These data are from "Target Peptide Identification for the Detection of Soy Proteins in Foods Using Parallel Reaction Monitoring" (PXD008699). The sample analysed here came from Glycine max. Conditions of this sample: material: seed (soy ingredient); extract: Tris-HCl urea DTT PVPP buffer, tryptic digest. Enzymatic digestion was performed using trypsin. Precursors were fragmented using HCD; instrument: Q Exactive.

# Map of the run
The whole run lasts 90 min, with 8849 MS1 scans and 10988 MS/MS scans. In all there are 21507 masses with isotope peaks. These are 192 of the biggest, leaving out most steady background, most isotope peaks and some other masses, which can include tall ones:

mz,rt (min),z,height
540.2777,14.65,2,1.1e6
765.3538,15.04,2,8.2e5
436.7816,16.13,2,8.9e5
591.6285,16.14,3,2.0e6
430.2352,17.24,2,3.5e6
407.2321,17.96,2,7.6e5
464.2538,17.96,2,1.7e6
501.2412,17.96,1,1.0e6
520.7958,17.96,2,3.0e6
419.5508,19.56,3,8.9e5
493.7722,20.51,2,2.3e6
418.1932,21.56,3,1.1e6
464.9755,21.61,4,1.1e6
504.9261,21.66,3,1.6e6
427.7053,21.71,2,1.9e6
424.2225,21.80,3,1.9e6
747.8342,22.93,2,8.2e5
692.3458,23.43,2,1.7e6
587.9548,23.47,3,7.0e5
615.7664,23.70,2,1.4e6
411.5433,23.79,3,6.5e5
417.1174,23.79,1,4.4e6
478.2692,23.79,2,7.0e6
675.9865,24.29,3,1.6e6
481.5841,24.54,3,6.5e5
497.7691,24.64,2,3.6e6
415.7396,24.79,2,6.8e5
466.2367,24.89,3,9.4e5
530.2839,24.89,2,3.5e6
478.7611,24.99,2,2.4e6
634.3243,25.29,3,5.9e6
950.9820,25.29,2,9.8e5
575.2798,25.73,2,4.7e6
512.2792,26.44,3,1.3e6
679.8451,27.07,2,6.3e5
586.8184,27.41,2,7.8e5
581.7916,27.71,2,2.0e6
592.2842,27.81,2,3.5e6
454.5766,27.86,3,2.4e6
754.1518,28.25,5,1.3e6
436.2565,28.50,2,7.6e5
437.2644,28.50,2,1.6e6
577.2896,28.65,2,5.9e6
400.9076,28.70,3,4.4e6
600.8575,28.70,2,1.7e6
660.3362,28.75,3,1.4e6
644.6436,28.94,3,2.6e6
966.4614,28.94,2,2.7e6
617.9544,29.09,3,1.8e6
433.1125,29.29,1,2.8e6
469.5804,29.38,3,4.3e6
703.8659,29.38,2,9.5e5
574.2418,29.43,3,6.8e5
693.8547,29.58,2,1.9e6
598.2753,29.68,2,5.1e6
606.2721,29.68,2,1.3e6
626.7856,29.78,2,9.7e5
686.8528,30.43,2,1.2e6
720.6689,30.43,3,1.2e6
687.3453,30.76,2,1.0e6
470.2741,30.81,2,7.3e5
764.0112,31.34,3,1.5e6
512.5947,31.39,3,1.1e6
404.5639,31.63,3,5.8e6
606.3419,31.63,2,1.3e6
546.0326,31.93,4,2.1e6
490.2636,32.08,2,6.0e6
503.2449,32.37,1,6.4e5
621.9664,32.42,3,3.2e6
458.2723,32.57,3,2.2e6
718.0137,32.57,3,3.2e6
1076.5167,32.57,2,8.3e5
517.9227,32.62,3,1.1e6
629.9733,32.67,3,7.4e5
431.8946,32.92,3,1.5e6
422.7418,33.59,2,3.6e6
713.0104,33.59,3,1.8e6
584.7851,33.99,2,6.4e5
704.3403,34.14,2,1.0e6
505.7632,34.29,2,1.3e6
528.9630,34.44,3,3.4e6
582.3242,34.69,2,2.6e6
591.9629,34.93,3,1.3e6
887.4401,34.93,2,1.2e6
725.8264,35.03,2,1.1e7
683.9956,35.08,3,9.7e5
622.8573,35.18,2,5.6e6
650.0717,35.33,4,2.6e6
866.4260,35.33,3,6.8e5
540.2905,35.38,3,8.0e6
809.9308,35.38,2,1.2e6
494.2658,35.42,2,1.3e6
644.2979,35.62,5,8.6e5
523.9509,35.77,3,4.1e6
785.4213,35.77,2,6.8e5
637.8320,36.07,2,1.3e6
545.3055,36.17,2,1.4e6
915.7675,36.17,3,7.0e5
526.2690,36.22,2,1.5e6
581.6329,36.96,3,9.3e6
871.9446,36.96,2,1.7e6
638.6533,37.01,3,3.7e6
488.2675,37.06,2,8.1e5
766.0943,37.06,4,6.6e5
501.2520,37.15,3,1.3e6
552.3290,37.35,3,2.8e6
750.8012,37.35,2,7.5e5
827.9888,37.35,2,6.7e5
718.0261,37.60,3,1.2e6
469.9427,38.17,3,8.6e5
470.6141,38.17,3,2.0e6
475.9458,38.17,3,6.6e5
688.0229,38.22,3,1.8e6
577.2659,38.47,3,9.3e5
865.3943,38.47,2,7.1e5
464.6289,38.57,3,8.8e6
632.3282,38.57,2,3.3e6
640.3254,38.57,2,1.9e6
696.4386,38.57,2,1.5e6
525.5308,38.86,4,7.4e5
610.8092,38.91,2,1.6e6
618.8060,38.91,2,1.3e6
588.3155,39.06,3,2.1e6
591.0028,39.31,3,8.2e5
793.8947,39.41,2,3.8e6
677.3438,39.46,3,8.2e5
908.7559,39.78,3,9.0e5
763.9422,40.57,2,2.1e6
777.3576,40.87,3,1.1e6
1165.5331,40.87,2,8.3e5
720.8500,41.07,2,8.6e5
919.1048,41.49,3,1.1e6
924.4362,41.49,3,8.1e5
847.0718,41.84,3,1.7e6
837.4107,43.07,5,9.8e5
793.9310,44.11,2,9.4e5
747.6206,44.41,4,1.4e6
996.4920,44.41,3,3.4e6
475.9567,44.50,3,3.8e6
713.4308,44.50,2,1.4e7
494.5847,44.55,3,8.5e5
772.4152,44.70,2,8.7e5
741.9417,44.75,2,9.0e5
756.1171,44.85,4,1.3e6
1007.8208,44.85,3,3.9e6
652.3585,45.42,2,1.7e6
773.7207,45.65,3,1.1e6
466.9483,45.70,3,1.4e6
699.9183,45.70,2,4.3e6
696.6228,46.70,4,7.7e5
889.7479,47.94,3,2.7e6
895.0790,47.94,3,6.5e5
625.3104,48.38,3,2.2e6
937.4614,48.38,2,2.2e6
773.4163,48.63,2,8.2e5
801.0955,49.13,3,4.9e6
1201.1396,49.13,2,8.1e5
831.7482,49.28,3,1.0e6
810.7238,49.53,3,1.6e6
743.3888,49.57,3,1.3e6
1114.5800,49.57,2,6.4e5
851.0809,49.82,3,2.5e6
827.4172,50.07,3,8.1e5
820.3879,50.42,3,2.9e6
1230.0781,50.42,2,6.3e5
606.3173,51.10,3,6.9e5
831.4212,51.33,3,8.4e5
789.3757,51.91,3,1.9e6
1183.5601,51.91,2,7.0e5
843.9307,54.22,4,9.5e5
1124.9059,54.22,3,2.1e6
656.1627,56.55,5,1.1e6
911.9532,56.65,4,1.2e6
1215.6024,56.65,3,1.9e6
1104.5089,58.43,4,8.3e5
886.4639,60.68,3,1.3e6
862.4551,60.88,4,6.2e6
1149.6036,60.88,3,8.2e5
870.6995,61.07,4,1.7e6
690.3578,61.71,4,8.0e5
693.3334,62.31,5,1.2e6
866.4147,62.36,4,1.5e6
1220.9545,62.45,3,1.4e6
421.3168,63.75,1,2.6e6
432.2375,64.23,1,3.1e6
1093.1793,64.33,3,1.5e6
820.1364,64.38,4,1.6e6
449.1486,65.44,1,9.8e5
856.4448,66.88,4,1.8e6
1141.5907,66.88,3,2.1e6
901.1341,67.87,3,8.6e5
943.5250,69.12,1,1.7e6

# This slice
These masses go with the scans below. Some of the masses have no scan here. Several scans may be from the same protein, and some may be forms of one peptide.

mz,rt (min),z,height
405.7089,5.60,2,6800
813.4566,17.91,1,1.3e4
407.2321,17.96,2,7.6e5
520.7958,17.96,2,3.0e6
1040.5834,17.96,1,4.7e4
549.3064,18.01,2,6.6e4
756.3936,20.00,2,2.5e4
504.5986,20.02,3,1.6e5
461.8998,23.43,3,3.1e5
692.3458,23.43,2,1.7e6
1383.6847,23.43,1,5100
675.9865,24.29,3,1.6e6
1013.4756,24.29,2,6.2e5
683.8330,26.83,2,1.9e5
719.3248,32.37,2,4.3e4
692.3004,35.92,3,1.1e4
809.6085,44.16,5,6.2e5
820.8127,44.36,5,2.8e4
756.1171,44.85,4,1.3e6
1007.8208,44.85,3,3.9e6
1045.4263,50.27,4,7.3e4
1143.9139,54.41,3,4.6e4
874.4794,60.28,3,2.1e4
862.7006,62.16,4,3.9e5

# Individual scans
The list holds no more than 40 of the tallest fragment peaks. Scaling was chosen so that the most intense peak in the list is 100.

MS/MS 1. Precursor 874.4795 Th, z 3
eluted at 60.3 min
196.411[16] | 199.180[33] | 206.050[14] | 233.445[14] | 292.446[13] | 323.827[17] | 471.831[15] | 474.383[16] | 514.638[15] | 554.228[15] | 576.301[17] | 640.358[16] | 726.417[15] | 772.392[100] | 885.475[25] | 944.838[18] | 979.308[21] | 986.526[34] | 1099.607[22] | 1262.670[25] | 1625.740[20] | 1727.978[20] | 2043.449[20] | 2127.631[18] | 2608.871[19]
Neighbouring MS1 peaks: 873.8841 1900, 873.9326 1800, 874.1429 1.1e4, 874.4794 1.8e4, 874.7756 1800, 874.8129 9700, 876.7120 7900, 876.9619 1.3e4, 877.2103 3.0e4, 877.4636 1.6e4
First choice: LIGLEYIISENLYLTLPDQEKR selected as M+1
ID confidence: 0.60
Not ruled out: another sequence or form (0.40)
Protein: DUF1264 domain-containing protein (LOC100306351, I1LN49), if the peptide is right
Identified fragments:
- a_2, 199.180
- y_6, 772.392
- y_7, 885.475
- y_8, 986.526
- y_9, 1099.607
- y_10, 1262.670

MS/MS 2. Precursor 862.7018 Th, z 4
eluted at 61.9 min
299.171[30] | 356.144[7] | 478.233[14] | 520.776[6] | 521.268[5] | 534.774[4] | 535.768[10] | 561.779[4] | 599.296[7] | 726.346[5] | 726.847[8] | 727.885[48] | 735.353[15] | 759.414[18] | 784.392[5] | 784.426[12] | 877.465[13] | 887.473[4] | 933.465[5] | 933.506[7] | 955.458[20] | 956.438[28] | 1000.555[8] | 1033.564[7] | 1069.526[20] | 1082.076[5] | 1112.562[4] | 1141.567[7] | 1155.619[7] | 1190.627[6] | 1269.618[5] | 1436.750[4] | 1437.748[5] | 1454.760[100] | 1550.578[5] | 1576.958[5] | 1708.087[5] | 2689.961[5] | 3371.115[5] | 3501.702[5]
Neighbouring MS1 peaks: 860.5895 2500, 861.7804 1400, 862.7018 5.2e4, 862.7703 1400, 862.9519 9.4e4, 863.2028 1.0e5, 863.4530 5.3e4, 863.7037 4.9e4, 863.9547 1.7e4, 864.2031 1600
First choice: no confident match
Seems to contain ions of: TNDRPSIGNLAGANSLLNALPEEVIQHTFNLK (4+), giving y_6 759.414, b_7 784.392, y_7 887.473, b_9 955.458, y_8 1000.555, y_12 1454.760

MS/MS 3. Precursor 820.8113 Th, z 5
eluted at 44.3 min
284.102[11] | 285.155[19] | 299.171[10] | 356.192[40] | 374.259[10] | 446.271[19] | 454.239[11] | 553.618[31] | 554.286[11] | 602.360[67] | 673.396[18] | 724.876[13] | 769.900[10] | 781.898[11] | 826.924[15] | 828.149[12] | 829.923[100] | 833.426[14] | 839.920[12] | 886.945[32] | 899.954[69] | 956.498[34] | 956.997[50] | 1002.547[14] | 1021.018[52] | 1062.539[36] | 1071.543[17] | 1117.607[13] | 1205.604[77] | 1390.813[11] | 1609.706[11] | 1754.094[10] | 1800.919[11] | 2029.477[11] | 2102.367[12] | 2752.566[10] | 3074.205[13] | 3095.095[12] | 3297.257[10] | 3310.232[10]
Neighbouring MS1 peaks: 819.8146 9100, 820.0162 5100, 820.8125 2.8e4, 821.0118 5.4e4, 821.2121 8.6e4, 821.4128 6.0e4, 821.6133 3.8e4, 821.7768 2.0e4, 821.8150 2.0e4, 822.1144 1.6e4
First choice: [+57.0215]-LNALKPDNRIESEGGFIETWNPNNKPFQC[+57.0215]AGVALSR
ID confidence: 0.40
Not ruled out: another sequence or form (0.60)
Protein: Glycinin G2 (GY2, P04405) (or a close relative), if the peptide is right
Identified fragments:
- b_2, 285.155
- int NAL, 299.171
- b_3, 356.192
- y_4, 446.271
- int PNNK, 454.239
- y_15^3+, 553.618
- y_6, 602.360
- y_7, 673.396
- y_15^2+, 829.923
- y_8, 833.426
- y_16^2+, 886.945
- b_16^2+, 899.954
- b_17^2+, 956.498
- b_17^2+ 13C, 956.997
- b_18^2+, 1021.018
- b_19-H2O^2+, 1062.539
- b_19^2+, 1071.543
- y_11, 1205.604

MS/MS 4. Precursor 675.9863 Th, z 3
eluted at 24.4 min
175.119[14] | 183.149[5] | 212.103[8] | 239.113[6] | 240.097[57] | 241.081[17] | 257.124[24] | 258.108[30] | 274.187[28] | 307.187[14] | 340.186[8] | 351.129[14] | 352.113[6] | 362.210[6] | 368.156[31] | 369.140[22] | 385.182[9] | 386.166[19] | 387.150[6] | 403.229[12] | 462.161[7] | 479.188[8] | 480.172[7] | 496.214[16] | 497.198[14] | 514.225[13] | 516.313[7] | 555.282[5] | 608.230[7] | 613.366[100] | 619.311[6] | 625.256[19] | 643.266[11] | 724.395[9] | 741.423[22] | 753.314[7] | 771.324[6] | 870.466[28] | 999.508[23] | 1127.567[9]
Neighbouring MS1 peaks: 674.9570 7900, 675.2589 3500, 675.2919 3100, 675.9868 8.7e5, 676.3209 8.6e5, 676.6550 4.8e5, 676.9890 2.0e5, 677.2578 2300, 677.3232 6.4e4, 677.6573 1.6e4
First choice: EQQQEQQQEEQPLEVR
ID confidence: 0.99
Protein: Beta-conglycinin alpha subunit 1 (CG-3, P0DO16)
Identified fragments:
- y_1, 175.119
- b_2-H2O, 240.097
- b_2-NH3, 241.081
- int QQ, 257.124
- b_2, 258.108
- y_2, 274.187
- y_5^2+, 307.187
- int PLE, 340.186
- y_6-H2O^2+, 362.210
- b_3-H2O, 368.156
- b_3-NH3, 369.140
- int QQQ, 385.182
- b_3, 386.166
- int QEE, 387.150
- y_3, 403.229
- b_4-H2O, 496.214
- b_4-NH3, 497.198
- b_4, 514.225
- y_4, 516.313
- y_9-H2O^2+, 555.282
- y_5, 613.366
- y_10-H2O^2+, 619.311
- b_5-H2O, 625.256
- b_5, 643.266
- y_6-NH3, 724.395
- y_6, 741.423
- b_6-H2O, 753.314
- b_6, 771.324
- y_7, 870.466
- y_8, 999.508
- y_9, 1127.567

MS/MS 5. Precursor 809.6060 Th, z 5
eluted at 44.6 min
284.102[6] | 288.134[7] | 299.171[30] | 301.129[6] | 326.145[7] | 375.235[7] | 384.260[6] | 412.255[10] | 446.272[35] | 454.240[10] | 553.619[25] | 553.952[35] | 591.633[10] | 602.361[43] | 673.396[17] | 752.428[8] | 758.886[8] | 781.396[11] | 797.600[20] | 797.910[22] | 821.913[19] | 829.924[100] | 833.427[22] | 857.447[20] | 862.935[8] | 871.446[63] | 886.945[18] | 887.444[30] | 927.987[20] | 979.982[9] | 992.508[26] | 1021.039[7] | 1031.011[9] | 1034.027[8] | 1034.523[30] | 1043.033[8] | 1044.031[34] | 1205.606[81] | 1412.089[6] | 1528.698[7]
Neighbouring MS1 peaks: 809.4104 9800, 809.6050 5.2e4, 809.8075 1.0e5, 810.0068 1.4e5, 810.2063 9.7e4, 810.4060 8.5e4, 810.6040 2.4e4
First choice: LNALKPDNRIESEGGFIETWN[+0.9840]PNNKPFQC[+57.0215]AGVALSR
ID confidence: 0.50
Not ruled out: LNALKPDNRIESEGGFIETWNPNNKPFQC[+57.0215]AGVALSR selected as M+1 (0.35); another sequence or form (0.15)
The 1 Da shift has two readings: isotope or deamidation.
Protein: Glycinin G2 (GY2, P04405) (or a close relative)
Identified fragments under the best match:
- int TW, 288.134
- b_3, 299.171
- int PNN, 326.145
- y_3, 375.235
- a_4, 384.260
- b_4, 412.255
- y_4, 446.272
- int PNNK, 454.240
- y_15^3+, 553.619
- y_15^3+ 13C, 553.952
- y_6, 602.361
- y_7, 673.396
- b_7, 752.428
- y_14^2+, 781.396
- b_15^2+, 797.910
- y_15^2+, 829.924
- y_8, 833.427
- b_16-NH3^2+, 862.935
- b_16^2+, 871.446
- y_16^2+, 887.444
- b_17^2+, 927.987
- b_18^2+, 992.508
- b_19-H2O^2+, 1034.027
- b_19-NH3^2+, 1034.523
- b_19^2+, 1043.033
- y_11, 1205.606

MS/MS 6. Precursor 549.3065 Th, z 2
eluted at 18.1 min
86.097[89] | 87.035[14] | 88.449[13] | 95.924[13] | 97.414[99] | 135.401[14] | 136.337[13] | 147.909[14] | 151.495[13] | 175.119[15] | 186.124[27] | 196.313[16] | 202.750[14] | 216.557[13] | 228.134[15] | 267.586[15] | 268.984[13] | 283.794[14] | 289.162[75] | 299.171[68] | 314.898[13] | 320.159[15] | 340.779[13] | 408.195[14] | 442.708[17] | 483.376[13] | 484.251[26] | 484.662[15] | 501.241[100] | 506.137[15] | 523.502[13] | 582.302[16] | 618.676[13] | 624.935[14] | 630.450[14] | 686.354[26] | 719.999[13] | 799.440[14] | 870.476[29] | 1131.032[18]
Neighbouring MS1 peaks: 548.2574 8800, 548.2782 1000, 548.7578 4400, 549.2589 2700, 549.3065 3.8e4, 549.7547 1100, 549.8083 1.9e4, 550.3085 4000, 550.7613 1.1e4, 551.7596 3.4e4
First choice: LNALK[+57.0215]PDNR
ID confidence: 0.75
Not ruled out: another sequence or form (0.25)
Protein: Glycinin G2 (GY2, P04405) (or a close relative), if the peptide is right
Identified fragments:
- immonium L/I, 86.097
- y_1, 175.119
- b_2, 228.134
- y_2, 289.162
- b_3, 299.171
- y_8-NH3^2+, 484.251
- y_4, 501.241
- y_5, 686.354
- y_6, 799.440
- y_7, 870.476

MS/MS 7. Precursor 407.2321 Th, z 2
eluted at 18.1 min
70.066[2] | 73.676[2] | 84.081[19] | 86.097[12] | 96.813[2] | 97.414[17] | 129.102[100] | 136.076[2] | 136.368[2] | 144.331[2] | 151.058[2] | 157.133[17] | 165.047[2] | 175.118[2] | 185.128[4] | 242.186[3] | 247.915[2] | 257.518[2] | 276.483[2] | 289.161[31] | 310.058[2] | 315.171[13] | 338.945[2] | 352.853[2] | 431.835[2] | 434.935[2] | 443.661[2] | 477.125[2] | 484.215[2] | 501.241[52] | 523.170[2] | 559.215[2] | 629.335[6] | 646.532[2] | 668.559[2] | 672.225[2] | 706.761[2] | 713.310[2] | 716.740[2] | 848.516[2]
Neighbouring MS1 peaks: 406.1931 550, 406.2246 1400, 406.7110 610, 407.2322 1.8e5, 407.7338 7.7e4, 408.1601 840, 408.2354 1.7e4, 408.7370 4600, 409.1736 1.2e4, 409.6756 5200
First choice: ALKPDNR
ID confidence: 0.85
Not ruled out: another sequence or form (0.15)
Protein: Glycinin G2 (GY2, P04405) (or a close relative)
Identified fragments:
- immonium P, 70.066
- immonium K-NH3, 84.081
- immonium L/I, 86.097
- a_2, 157.133
- y_1, 175.118
- b_2, 185.128
- int LK, 242.186
- y_2, 289.161
- y_5^2+, 315.171
- y_4-NH3, 484.215
- y_4, 501.241
- y_5, 629.335

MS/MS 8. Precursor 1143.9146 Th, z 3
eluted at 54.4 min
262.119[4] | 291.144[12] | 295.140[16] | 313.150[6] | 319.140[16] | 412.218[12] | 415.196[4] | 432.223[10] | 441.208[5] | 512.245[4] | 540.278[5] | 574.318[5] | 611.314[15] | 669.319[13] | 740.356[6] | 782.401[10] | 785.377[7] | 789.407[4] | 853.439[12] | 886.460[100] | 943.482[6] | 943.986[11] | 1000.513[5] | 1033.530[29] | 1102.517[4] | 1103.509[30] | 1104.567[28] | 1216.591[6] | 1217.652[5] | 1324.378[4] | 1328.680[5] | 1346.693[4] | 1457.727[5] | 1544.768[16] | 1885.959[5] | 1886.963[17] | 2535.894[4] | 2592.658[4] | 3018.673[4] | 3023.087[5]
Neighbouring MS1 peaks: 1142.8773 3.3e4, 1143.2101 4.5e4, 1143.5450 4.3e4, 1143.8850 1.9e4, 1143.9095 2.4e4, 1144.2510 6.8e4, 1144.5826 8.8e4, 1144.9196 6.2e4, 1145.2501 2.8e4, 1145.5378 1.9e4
First choice: [+57.0215]-NFLAGSQDNVISQIPSQVQELAFPGSAQAVEK
ID confidence: 0.35
Not ruled out: another sequence or form (0.65)
Protein: Beta-conglycinin alpha subunit 1 (CG-3, P0DO16), if the peptide is right
Identified fragments:
- a_2, 291.144
- int PSQ-H2O, 295.140
- int PSQ, 313.150
- b_2, 319.140
- int PSQV, 412.218
- b_3-NH3, 415.196
- b_3, 432.223
- int PGSAQ, 441.208
- int PGSAQA, 512.245
- int PSQVQ, 540.278
- y_5, 574.318
- int PSQVQE, 669.319
- y_8, 789.407
- y_9, 886.460
- y_18^2+, 943.482
- y_18^2+ 13C, 943.986
- y_10, 1033.530
- b_10, 1103.509
- y_11, 1104.567
- b_11, 1216.591
- y_12, 1217.652
- y_13-H2O, 1328.680
- y_13, 1346.693
- y_14-NH3, 1457.727
- b_14, 1544.768
- y_18, 1885.959

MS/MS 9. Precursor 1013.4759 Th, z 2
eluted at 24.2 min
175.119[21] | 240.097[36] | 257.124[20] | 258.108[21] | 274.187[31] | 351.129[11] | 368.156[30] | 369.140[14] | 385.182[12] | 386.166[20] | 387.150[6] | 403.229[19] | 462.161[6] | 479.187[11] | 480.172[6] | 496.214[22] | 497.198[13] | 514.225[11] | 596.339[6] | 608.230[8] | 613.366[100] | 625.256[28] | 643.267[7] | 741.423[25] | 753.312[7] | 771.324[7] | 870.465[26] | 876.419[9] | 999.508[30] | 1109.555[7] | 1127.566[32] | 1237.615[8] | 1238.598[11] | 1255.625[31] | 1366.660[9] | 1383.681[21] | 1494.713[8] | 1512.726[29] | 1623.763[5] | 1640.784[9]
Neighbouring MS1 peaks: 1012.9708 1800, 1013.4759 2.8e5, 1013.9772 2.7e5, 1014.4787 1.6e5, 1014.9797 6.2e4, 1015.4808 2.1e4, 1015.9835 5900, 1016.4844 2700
The same neutral mass as scan 4, in a different charge state and at about the same time. Recurring here: scan 4's y_1, y_2, y_3, y_5, y_6, y_7, y_8 and y_9.
First choice: EQQQEQQQEEQPLEVR
ID confidence: 0.99
Protein: Beta-conglycinin alpha subunit 1 (CG-3, P0DO16)
Identified fragments:
- y_1, 175.119
- b_2-H2O, 240.097
- int QQ, 257.124
- b_2, 258.108
- y_2, 274.187
- b_3-H2O, 368.156
- b_3-NH3, 369.140
- int QQQ, 385.182
- b_3, 386.166
- int QEE, 387.150
- y_3, 403.229
- b_4-H2O, 496.214
- b_4-NH3, 497.198
- b_4, 514.225
- y_5-NH3, 596.339
- y_5, 613.366
- b_5-H2O, 625.256
- b_5, 643.267
- y_6, 741.423
- b_6-H2O, 753.312
- b_6, 771.324
- y_7, 870.465
- y_14-NH3^2+, 876.419
- y_8, 999.508
- y_9-H2O, 1109.555
- y_9, 1127.566
- y_10-H2O, 1237.615
- y_10-NH3, 1238.598
- y_10, 1255.625
- y_11-NH3, 1366.660
- y_11, 1383.681
- y_12-H2O, 1494.713
- y_12, 1512.726
- y_13-NH3, 1623.763
- y_13, 1640.784

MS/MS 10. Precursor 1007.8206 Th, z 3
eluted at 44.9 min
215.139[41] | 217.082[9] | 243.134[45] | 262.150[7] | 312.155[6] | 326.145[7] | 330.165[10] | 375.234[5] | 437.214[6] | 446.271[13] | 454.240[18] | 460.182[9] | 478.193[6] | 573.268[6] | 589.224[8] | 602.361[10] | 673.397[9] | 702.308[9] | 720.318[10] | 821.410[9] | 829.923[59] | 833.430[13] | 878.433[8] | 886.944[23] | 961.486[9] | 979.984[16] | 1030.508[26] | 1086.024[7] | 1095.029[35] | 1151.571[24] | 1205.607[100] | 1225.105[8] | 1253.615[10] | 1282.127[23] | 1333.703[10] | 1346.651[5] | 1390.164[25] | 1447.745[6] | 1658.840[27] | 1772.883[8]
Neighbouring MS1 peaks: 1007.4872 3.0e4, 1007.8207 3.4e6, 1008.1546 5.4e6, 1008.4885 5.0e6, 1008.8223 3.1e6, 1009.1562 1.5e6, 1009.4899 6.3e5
First choice: IESEGGFIETWNPNNKPFQC[+57.0215]AGVALSR
ID confidence: 0.99
Protein: Glycinin G2 (GY2, P04405) (or a close relative)
Identified fragments:
- a_2, 215.139
- int ES, 217.082
- b_2, 243.134
- y_2, 262.150
- b_3-H2O, 312.155
- int NPN, 326.145
- b_3, 330.165
- y_3, 375.234
- y_4, 446.271
- int PNNK, 454.240
- y_6, 602.361
- y_7, 673.397
- b_7-H2O, 702.308
- b_7, 720.318
- y_15-NH3^2+, 821.410
- y_15^2+, 829.923
- y_8, 833.430
- y_16-NH3^2+, 878.433
- y_16^2+, 886.944
- y_9, 961.486
- y_17^2+, 979.984
- y_18^2+, 1030.508
- y_20^2+, 1151.571
- y_11, 1205.607
- y_21^2+, 1225.105
- y_22^2+, 1253.615
- y_23^2+, 1282.127
- y_12, 1333.703
- y_24^2+, 1346.651
- y_25^2+, 1390.164
- y_13, 1447.745
- y_15, 1658.840
- y_16, 1772.883

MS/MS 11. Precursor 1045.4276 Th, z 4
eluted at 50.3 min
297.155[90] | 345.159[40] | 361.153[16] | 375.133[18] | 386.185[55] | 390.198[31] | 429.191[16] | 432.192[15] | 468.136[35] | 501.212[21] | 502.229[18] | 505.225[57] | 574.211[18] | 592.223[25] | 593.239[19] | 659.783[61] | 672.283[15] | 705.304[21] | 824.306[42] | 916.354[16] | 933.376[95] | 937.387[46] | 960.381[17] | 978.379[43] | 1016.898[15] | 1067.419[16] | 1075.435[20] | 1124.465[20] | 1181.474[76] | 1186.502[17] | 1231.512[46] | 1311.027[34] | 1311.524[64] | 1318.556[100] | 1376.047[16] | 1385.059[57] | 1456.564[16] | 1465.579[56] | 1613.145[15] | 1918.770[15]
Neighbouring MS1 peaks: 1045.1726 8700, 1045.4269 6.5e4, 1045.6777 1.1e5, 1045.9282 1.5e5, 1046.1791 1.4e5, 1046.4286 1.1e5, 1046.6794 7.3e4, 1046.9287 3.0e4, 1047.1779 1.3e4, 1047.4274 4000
First choice: SC[+57.0215]IC[+57.0215]ALSYPAQC[+57.0215]FC[+57.0215]VDITDFC[+57.0215]YEPC[+57.0215]KPSEDDKEN
ID confidence: 0.90
Protein: Bowman-Birk type proteinase inhibitor (P01055)
Identified fragments:
- int PAQ, 297.155
- int IC[+57.0215]A, 345.159
- b_3, 361.153
- int C[+57.0215]VD, 375.133
- int PC[+57.0215]K, 386.185
- y_3, 390.198
- int C[+57.0215]ALS, 432.192
- int C[+57.0215]FC[+57.0215], 468.136
- y_4, 505.225
- b_5-H2O, 574.211
- b_5, 592.223
- y_11^2+, 659.783
- int PSEDDK, 672.283
- b_6, 705.304
- y_8-NH3, 916.354
- y_8, 933.376
- b_8-H2O, 937.387
- y_16^2+, 1016.898
- y_17^2+, 1067.419
- y_26^3+, 1075.435
- y_19^2+, 1181.474
- y_21^2+, 1311.027
- y_21^2+ 13C, 1311.524
- y_11, 1318.556
- y_22-NH3^2+, 1376.047

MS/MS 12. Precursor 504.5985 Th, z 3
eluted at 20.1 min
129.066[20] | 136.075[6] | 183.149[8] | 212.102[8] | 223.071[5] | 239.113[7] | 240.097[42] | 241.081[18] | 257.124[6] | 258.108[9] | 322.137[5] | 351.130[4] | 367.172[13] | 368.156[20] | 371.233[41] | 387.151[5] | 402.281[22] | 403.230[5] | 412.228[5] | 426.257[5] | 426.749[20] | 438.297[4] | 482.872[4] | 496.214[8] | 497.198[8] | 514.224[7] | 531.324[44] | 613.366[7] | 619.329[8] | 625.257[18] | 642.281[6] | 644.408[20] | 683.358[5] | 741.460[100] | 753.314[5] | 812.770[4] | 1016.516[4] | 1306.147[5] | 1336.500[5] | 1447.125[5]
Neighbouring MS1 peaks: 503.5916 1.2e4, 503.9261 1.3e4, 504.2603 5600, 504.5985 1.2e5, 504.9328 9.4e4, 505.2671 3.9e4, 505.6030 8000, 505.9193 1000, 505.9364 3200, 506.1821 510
First choice: QQQEEQPLEVRK
ID confidence: 0.99
Protein: Beta-conglycinin alpha subunit 1 (CG-3, P0DO16) (or a close relative)
Identified fragments:
- b_2-H2O, 239.113
- b_2-NH3, 240.097
- b_2, 257.124
- int QE, 258.108
- b_3-H2O, 367.172
- b_3-NH3, 368.156
- y_6^2+, 371.233
- int QEE, 387.151
- y_3, 402.281
- y_7-H2O^2+, 426.257
- y_7-NH3^2+, 426.749
- b_4-H2O, 496.214
- b_4-NH3, 497.198
- b_4, 514.224
- y_4, 531.324
- y_10-H2O^2+, 619.329
- b_5-H2O, 625.257
- y_5, 644.408
- y_11-H2O^2+, 683.358
- y_6, 741.460
- b_6-H2O, 753.314

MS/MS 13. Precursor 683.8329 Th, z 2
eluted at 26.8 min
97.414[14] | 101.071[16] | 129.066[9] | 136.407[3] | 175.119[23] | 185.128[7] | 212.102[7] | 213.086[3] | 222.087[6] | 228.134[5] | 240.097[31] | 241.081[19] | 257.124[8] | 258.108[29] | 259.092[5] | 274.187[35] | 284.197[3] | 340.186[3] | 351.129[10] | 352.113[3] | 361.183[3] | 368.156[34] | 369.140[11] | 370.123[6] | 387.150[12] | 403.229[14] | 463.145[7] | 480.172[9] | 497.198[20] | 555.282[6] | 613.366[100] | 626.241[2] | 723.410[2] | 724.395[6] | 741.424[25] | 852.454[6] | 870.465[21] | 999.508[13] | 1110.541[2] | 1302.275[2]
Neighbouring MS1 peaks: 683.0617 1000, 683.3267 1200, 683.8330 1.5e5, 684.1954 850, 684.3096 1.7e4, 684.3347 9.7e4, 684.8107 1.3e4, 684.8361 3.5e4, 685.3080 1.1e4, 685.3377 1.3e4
Compared with scan 4, this peptide measures about 659.29 Da lighter. Recurring here: that scan's y_1, y_2, y_3, y_5, y_6, y_7 and y_8.
First choice: [-17.0265]-QQQEEQPLEVR
ID confidence: 0.99
Protein: Beta-conglycinin alpha subunit 1 (CG-3, P0DO16) (or a close relative)
Identified fragments:
- immonium Q, 101.071
- y_1, 175.119
- a_2, 212.102
- b_2-H2O, 222.087
- b_2, 240.097
- int EE-H2O, 241.081
- int QQ, 257.124
- int QE, 258.108
- int EE, 259.092
- y_2, 274.187
- int PLE, 340.186
- b_3-NH3, 351.129
- b_3, 368.156
- int QEE-H2O, 369.140
- int QEE, 387.150
- y_3, 403.229
- b_4-NH3, 480.172
- b_4, 497.198
- y_9-H2O^2+, 555.282
- y_5, 613.366
- b_5, 626.241
- y_6-H2O, 723.410
- y_6-NH3, 724.395
- y_6, 741.424
- y_7-H2O, 852.454
- y_7, 870.465
- y_8, 999.508
- y_9-NH3, 1110.541

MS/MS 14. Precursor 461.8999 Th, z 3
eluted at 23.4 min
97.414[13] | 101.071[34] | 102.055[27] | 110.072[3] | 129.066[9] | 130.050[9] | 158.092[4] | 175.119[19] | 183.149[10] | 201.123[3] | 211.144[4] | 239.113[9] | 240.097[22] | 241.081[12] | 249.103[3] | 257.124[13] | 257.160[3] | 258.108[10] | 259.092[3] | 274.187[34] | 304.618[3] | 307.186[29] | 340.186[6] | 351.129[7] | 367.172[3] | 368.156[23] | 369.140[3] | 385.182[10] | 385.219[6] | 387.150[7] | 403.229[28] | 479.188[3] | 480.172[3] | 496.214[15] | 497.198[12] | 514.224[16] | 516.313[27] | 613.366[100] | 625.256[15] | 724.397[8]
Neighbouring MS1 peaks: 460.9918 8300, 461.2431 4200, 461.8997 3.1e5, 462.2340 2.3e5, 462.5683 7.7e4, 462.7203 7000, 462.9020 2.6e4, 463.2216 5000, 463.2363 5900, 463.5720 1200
Relative to scan 13, this peptide measures about 17.03 Da heavier. Shared peaks include scan 13's y_1, y_2, y_3 and y_5. Moved by the same mass: that scan's b_2 to 257.124, b_3 to 385.182, b_4 to 514.224.
First choice: QQQEEQPLEVR
ID confidence: 0.99
Protein: Beta-conglycinin alpha subunit 1 (CG-3, P0DO16) (or a close relative)
Identified fragments:
- a_1, 101.071
- immonium E, 102.055
- y_1-NH3, 158.092
- y_1, 175.119
- int PL-CO, 183.149
- int PL, 211.144
- b_2-H2O, 239.113
- b_2-NH3, 240.097
- int EE-H2O, 241.081
- b_2, 257.124
- y_2-NH3, 257.160
- int QE, 258.108
- int EE, 259.092
- y_2, 274.187
- y_5^2+, 307.186
- int PLE, 340.186
- b_3-H2O, 367.172
- b_3-NH3, 368.156
- int QEE-H2O, 369.140
- b_3, 385.182
- y_3-H2O, 385.219
- int QEE, 387.150
- y_3, 403.229
- b_4-H2O, 496.214
- b_4-NH3, 497.198
- b_4, 514.224
- y_4, 516.313
- y_5, 613.366
- b_5-H2O, 625.256
- y_6-NH3, 724.397

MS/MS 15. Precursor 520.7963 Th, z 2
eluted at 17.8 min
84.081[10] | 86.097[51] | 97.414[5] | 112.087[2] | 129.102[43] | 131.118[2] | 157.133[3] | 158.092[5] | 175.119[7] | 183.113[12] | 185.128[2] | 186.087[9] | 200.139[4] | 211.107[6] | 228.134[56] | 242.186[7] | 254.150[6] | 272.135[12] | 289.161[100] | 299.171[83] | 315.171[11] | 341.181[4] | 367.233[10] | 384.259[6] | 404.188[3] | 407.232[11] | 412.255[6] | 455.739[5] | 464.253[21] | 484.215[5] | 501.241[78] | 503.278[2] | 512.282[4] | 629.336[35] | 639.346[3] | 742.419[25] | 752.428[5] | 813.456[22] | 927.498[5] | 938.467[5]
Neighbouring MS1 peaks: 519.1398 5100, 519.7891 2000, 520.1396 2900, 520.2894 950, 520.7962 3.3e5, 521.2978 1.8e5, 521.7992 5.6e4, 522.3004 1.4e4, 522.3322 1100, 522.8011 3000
Relative to scan 7, this peptide measures about 227.13 Da heavier. The two peak together, so the shorter may have broken off the longer in the ion source. Shared peaks include scan 7's y_1, y_2, y_4, y_5 and y_5^2+. Shifted by that mass: that scan's b_2 to 412.255 (b_4 here).
First choice: LNALKPDNR
ID confidence: 0.99
Protein: Glycinin G2 (GY2, P04405) (or a close relative)
Identified fragments:
- immonium K-NH3, 84.081
- immonium L/I, 86.097
- immonium R-NH3, 112.087
- int AL-CO, 157.133
- y_1-NH3, 158.092
- y_1, 175.119
- int AL, 185.128
- int NA, 186.087
- a_2, 200.139
- b_2-NH3, 211.107
- b_2, 228.134
- int LK, 242.186
- y_2-NH3, 272.135
- y_2, 289.161
- b_3, 299.171
- y_5^2+, 315.171
- int KPD, 341.181
- a_4, 384.259
- y_3, 404.188
- y_7^2+, 407.232
- b_4, 412.255
- y_8-NH3^2+, 455.739
- y_8^2+, 464.253
- y_4-NH3, 484.215
- y_4, 501.241
- prec-NH3^2+, 512.282
- y_5, 629.336
- y_6, 742.419
- b_7, 752.428
- y_7, 813.456
- y_8, 927.498

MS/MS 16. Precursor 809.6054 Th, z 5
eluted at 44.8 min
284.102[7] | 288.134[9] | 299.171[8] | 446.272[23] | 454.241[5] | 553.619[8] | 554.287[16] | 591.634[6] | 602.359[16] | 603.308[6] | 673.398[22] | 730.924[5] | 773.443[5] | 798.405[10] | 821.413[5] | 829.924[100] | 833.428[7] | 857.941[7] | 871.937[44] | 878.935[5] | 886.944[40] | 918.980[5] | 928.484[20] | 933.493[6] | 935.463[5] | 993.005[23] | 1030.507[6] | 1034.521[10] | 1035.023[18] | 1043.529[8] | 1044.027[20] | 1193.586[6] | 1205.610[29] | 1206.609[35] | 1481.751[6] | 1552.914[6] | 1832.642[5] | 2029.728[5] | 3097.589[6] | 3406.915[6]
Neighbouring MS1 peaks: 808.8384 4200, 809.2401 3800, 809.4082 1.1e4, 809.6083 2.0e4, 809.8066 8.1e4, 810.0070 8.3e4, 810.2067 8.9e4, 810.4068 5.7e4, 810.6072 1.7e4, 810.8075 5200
Relative to scan 10, this peptide measures about 1022.55 Da heavier. Shared peaks include scan 10's y_4, y_6, y_7, y_8, y_11, y_15^2+, y_16^2+ and y_18^2+.
First choice: LNALKPDN[+0.9840]RIESEGGFIETWNPNNKPFQC[+57.0215]AGVALSR
ID confidence: 0.70
Not ruled out: LN[+0.9840]ALKPDNRIESEGGFIETWNPNNKPFQC[+57.0215]AGVALSR (0.05); another sequence or form (0.25)
Same sequence; the site is what is uncertain.
Protein: Glycinin G2 (GY2, P04405) (or a close relative), if the peptide is right
Identified fragments under the best match:
- int TW, 288.134
- b_3, 299.171
- y_4, 446.272
- int PNNK, 454.241
- y_15^3+, 553.619
- y_16^3+, 591.634
- y_6, 602.359
- y_11^2+, 603.308
- y_7, 673.398
- b_15^2+, 798.405
- y_15-NH3^2+, 821.413
- y_15^2+, 829.924
- y_8, 833.428
- b_16^2+, 871.937
- y_16^2+, 886.944
- b_17^2+, 928.484
- b_18^2+, 993.005
- y_18^2+, 1030.507
- b_19-H2O^2+, 1034.521
- b_19-H2O^2+ 13C, 1035.023
- b_19^2+, 1043.529
- b_21^2+, 1193.586
- y_11, 1205.610
- y_11 13C, 1206.609
- b_13, 1481.751

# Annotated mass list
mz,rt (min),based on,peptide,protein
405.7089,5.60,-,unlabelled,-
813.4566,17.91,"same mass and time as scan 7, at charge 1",ALKPDNR,GY2 (or a close relative)
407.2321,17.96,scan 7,ALKPDNR,GY2 (or a close relative)
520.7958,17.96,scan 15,LNALKPDNR,GY2 (or a close relative)
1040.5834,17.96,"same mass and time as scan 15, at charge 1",LNALKPDNR,GY2 (or a close relative)
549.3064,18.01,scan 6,LNALK[+57.0215]PDNR (uncertain),"GY2 (or a close relative), if the peptide is right"
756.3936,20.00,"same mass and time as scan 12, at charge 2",QQQEEQPLEVRK,CG-3 (or a close relative)
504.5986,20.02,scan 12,QQQEEQPLEVRK,CG-3 (or a close relative)
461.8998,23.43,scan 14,QQQEEQPLEVR,CG-3 (or a close relative)
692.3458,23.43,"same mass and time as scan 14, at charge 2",QQQEEQPLEVR,CG-3 (or a close relative)
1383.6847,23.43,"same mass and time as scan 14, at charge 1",QQQEEQPLEVR,CG-3 (or a close relative)
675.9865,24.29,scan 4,EQQQEQQQEEQPLEVR,CG-3
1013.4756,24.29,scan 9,EQQQEQQQEEQPLEVR,CG-3
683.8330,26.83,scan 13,[-17.0265]-QQQEEQPLEVR,CG-3 (or a close relative)
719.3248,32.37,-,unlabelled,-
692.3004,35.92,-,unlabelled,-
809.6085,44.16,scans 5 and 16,LNALKPDN[+0.9840]RIESEGGFIETWNPNNKPFQC[+57.0215]AGVALSR (uncertain),"GY2 (or a close relative), if the peptide is right"
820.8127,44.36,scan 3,[+57.0215]-LNALKPDNRIESEGGFIETWNPNNKPFQC[+57.0215]AGVALSR (only a guess),"GY2 (or a close relative), if the peptide is right"
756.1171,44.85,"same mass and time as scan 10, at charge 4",IESEGGFIETWNPNNKPFQC[+57.0215]AGVALSR,GY2 (or a close relative)
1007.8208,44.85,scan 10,IESEGGFIETWNPNNKPFQC[+57.0215]AGVALSR,GY2 (or a close relative)
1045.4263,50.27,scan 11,SC[+57.0215]IC[+57.0215]ALSYPAQC[+57.0215]FC[+57.0215]VDITDFC[+57.0215]YEPC[+57.0215]KPSEDDKEN,Bowman-Birk type proteinase inhibitor (P01055)
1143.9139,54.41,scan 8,[+57.0215]-NFLAGSQDNVISQIPSQVQELAFPGSAQAVEK (only a guess),"CG-3, if the peptide is right"
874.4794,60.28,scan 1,LIGLEYIISENLYLTLPDQEKR selected as M+1 (uncertain),"DUF1264 domain-containing protein (I1LN49), if the peptide is right"
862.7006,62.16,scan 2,unlabelled,-

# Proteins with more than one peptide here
- Scans 4, 9, 12, 13 and 14: 3 peptides of Beta-conglycinin alpha subunit 1 (CG-3, P0DO16). These scans cover residues 479-495 of its 605 residues. 2 of the peptides could also come from a close relative. Scan 8 may belong here too.
- Scans 5, 7, 10 and 15: 4 peptides of Glycinin G2 (GY2, P04405). These scans cover residues 33-68 of its 485 residues. Each could also come from a close relative. Scans 3, 6 and 16 may belong here too.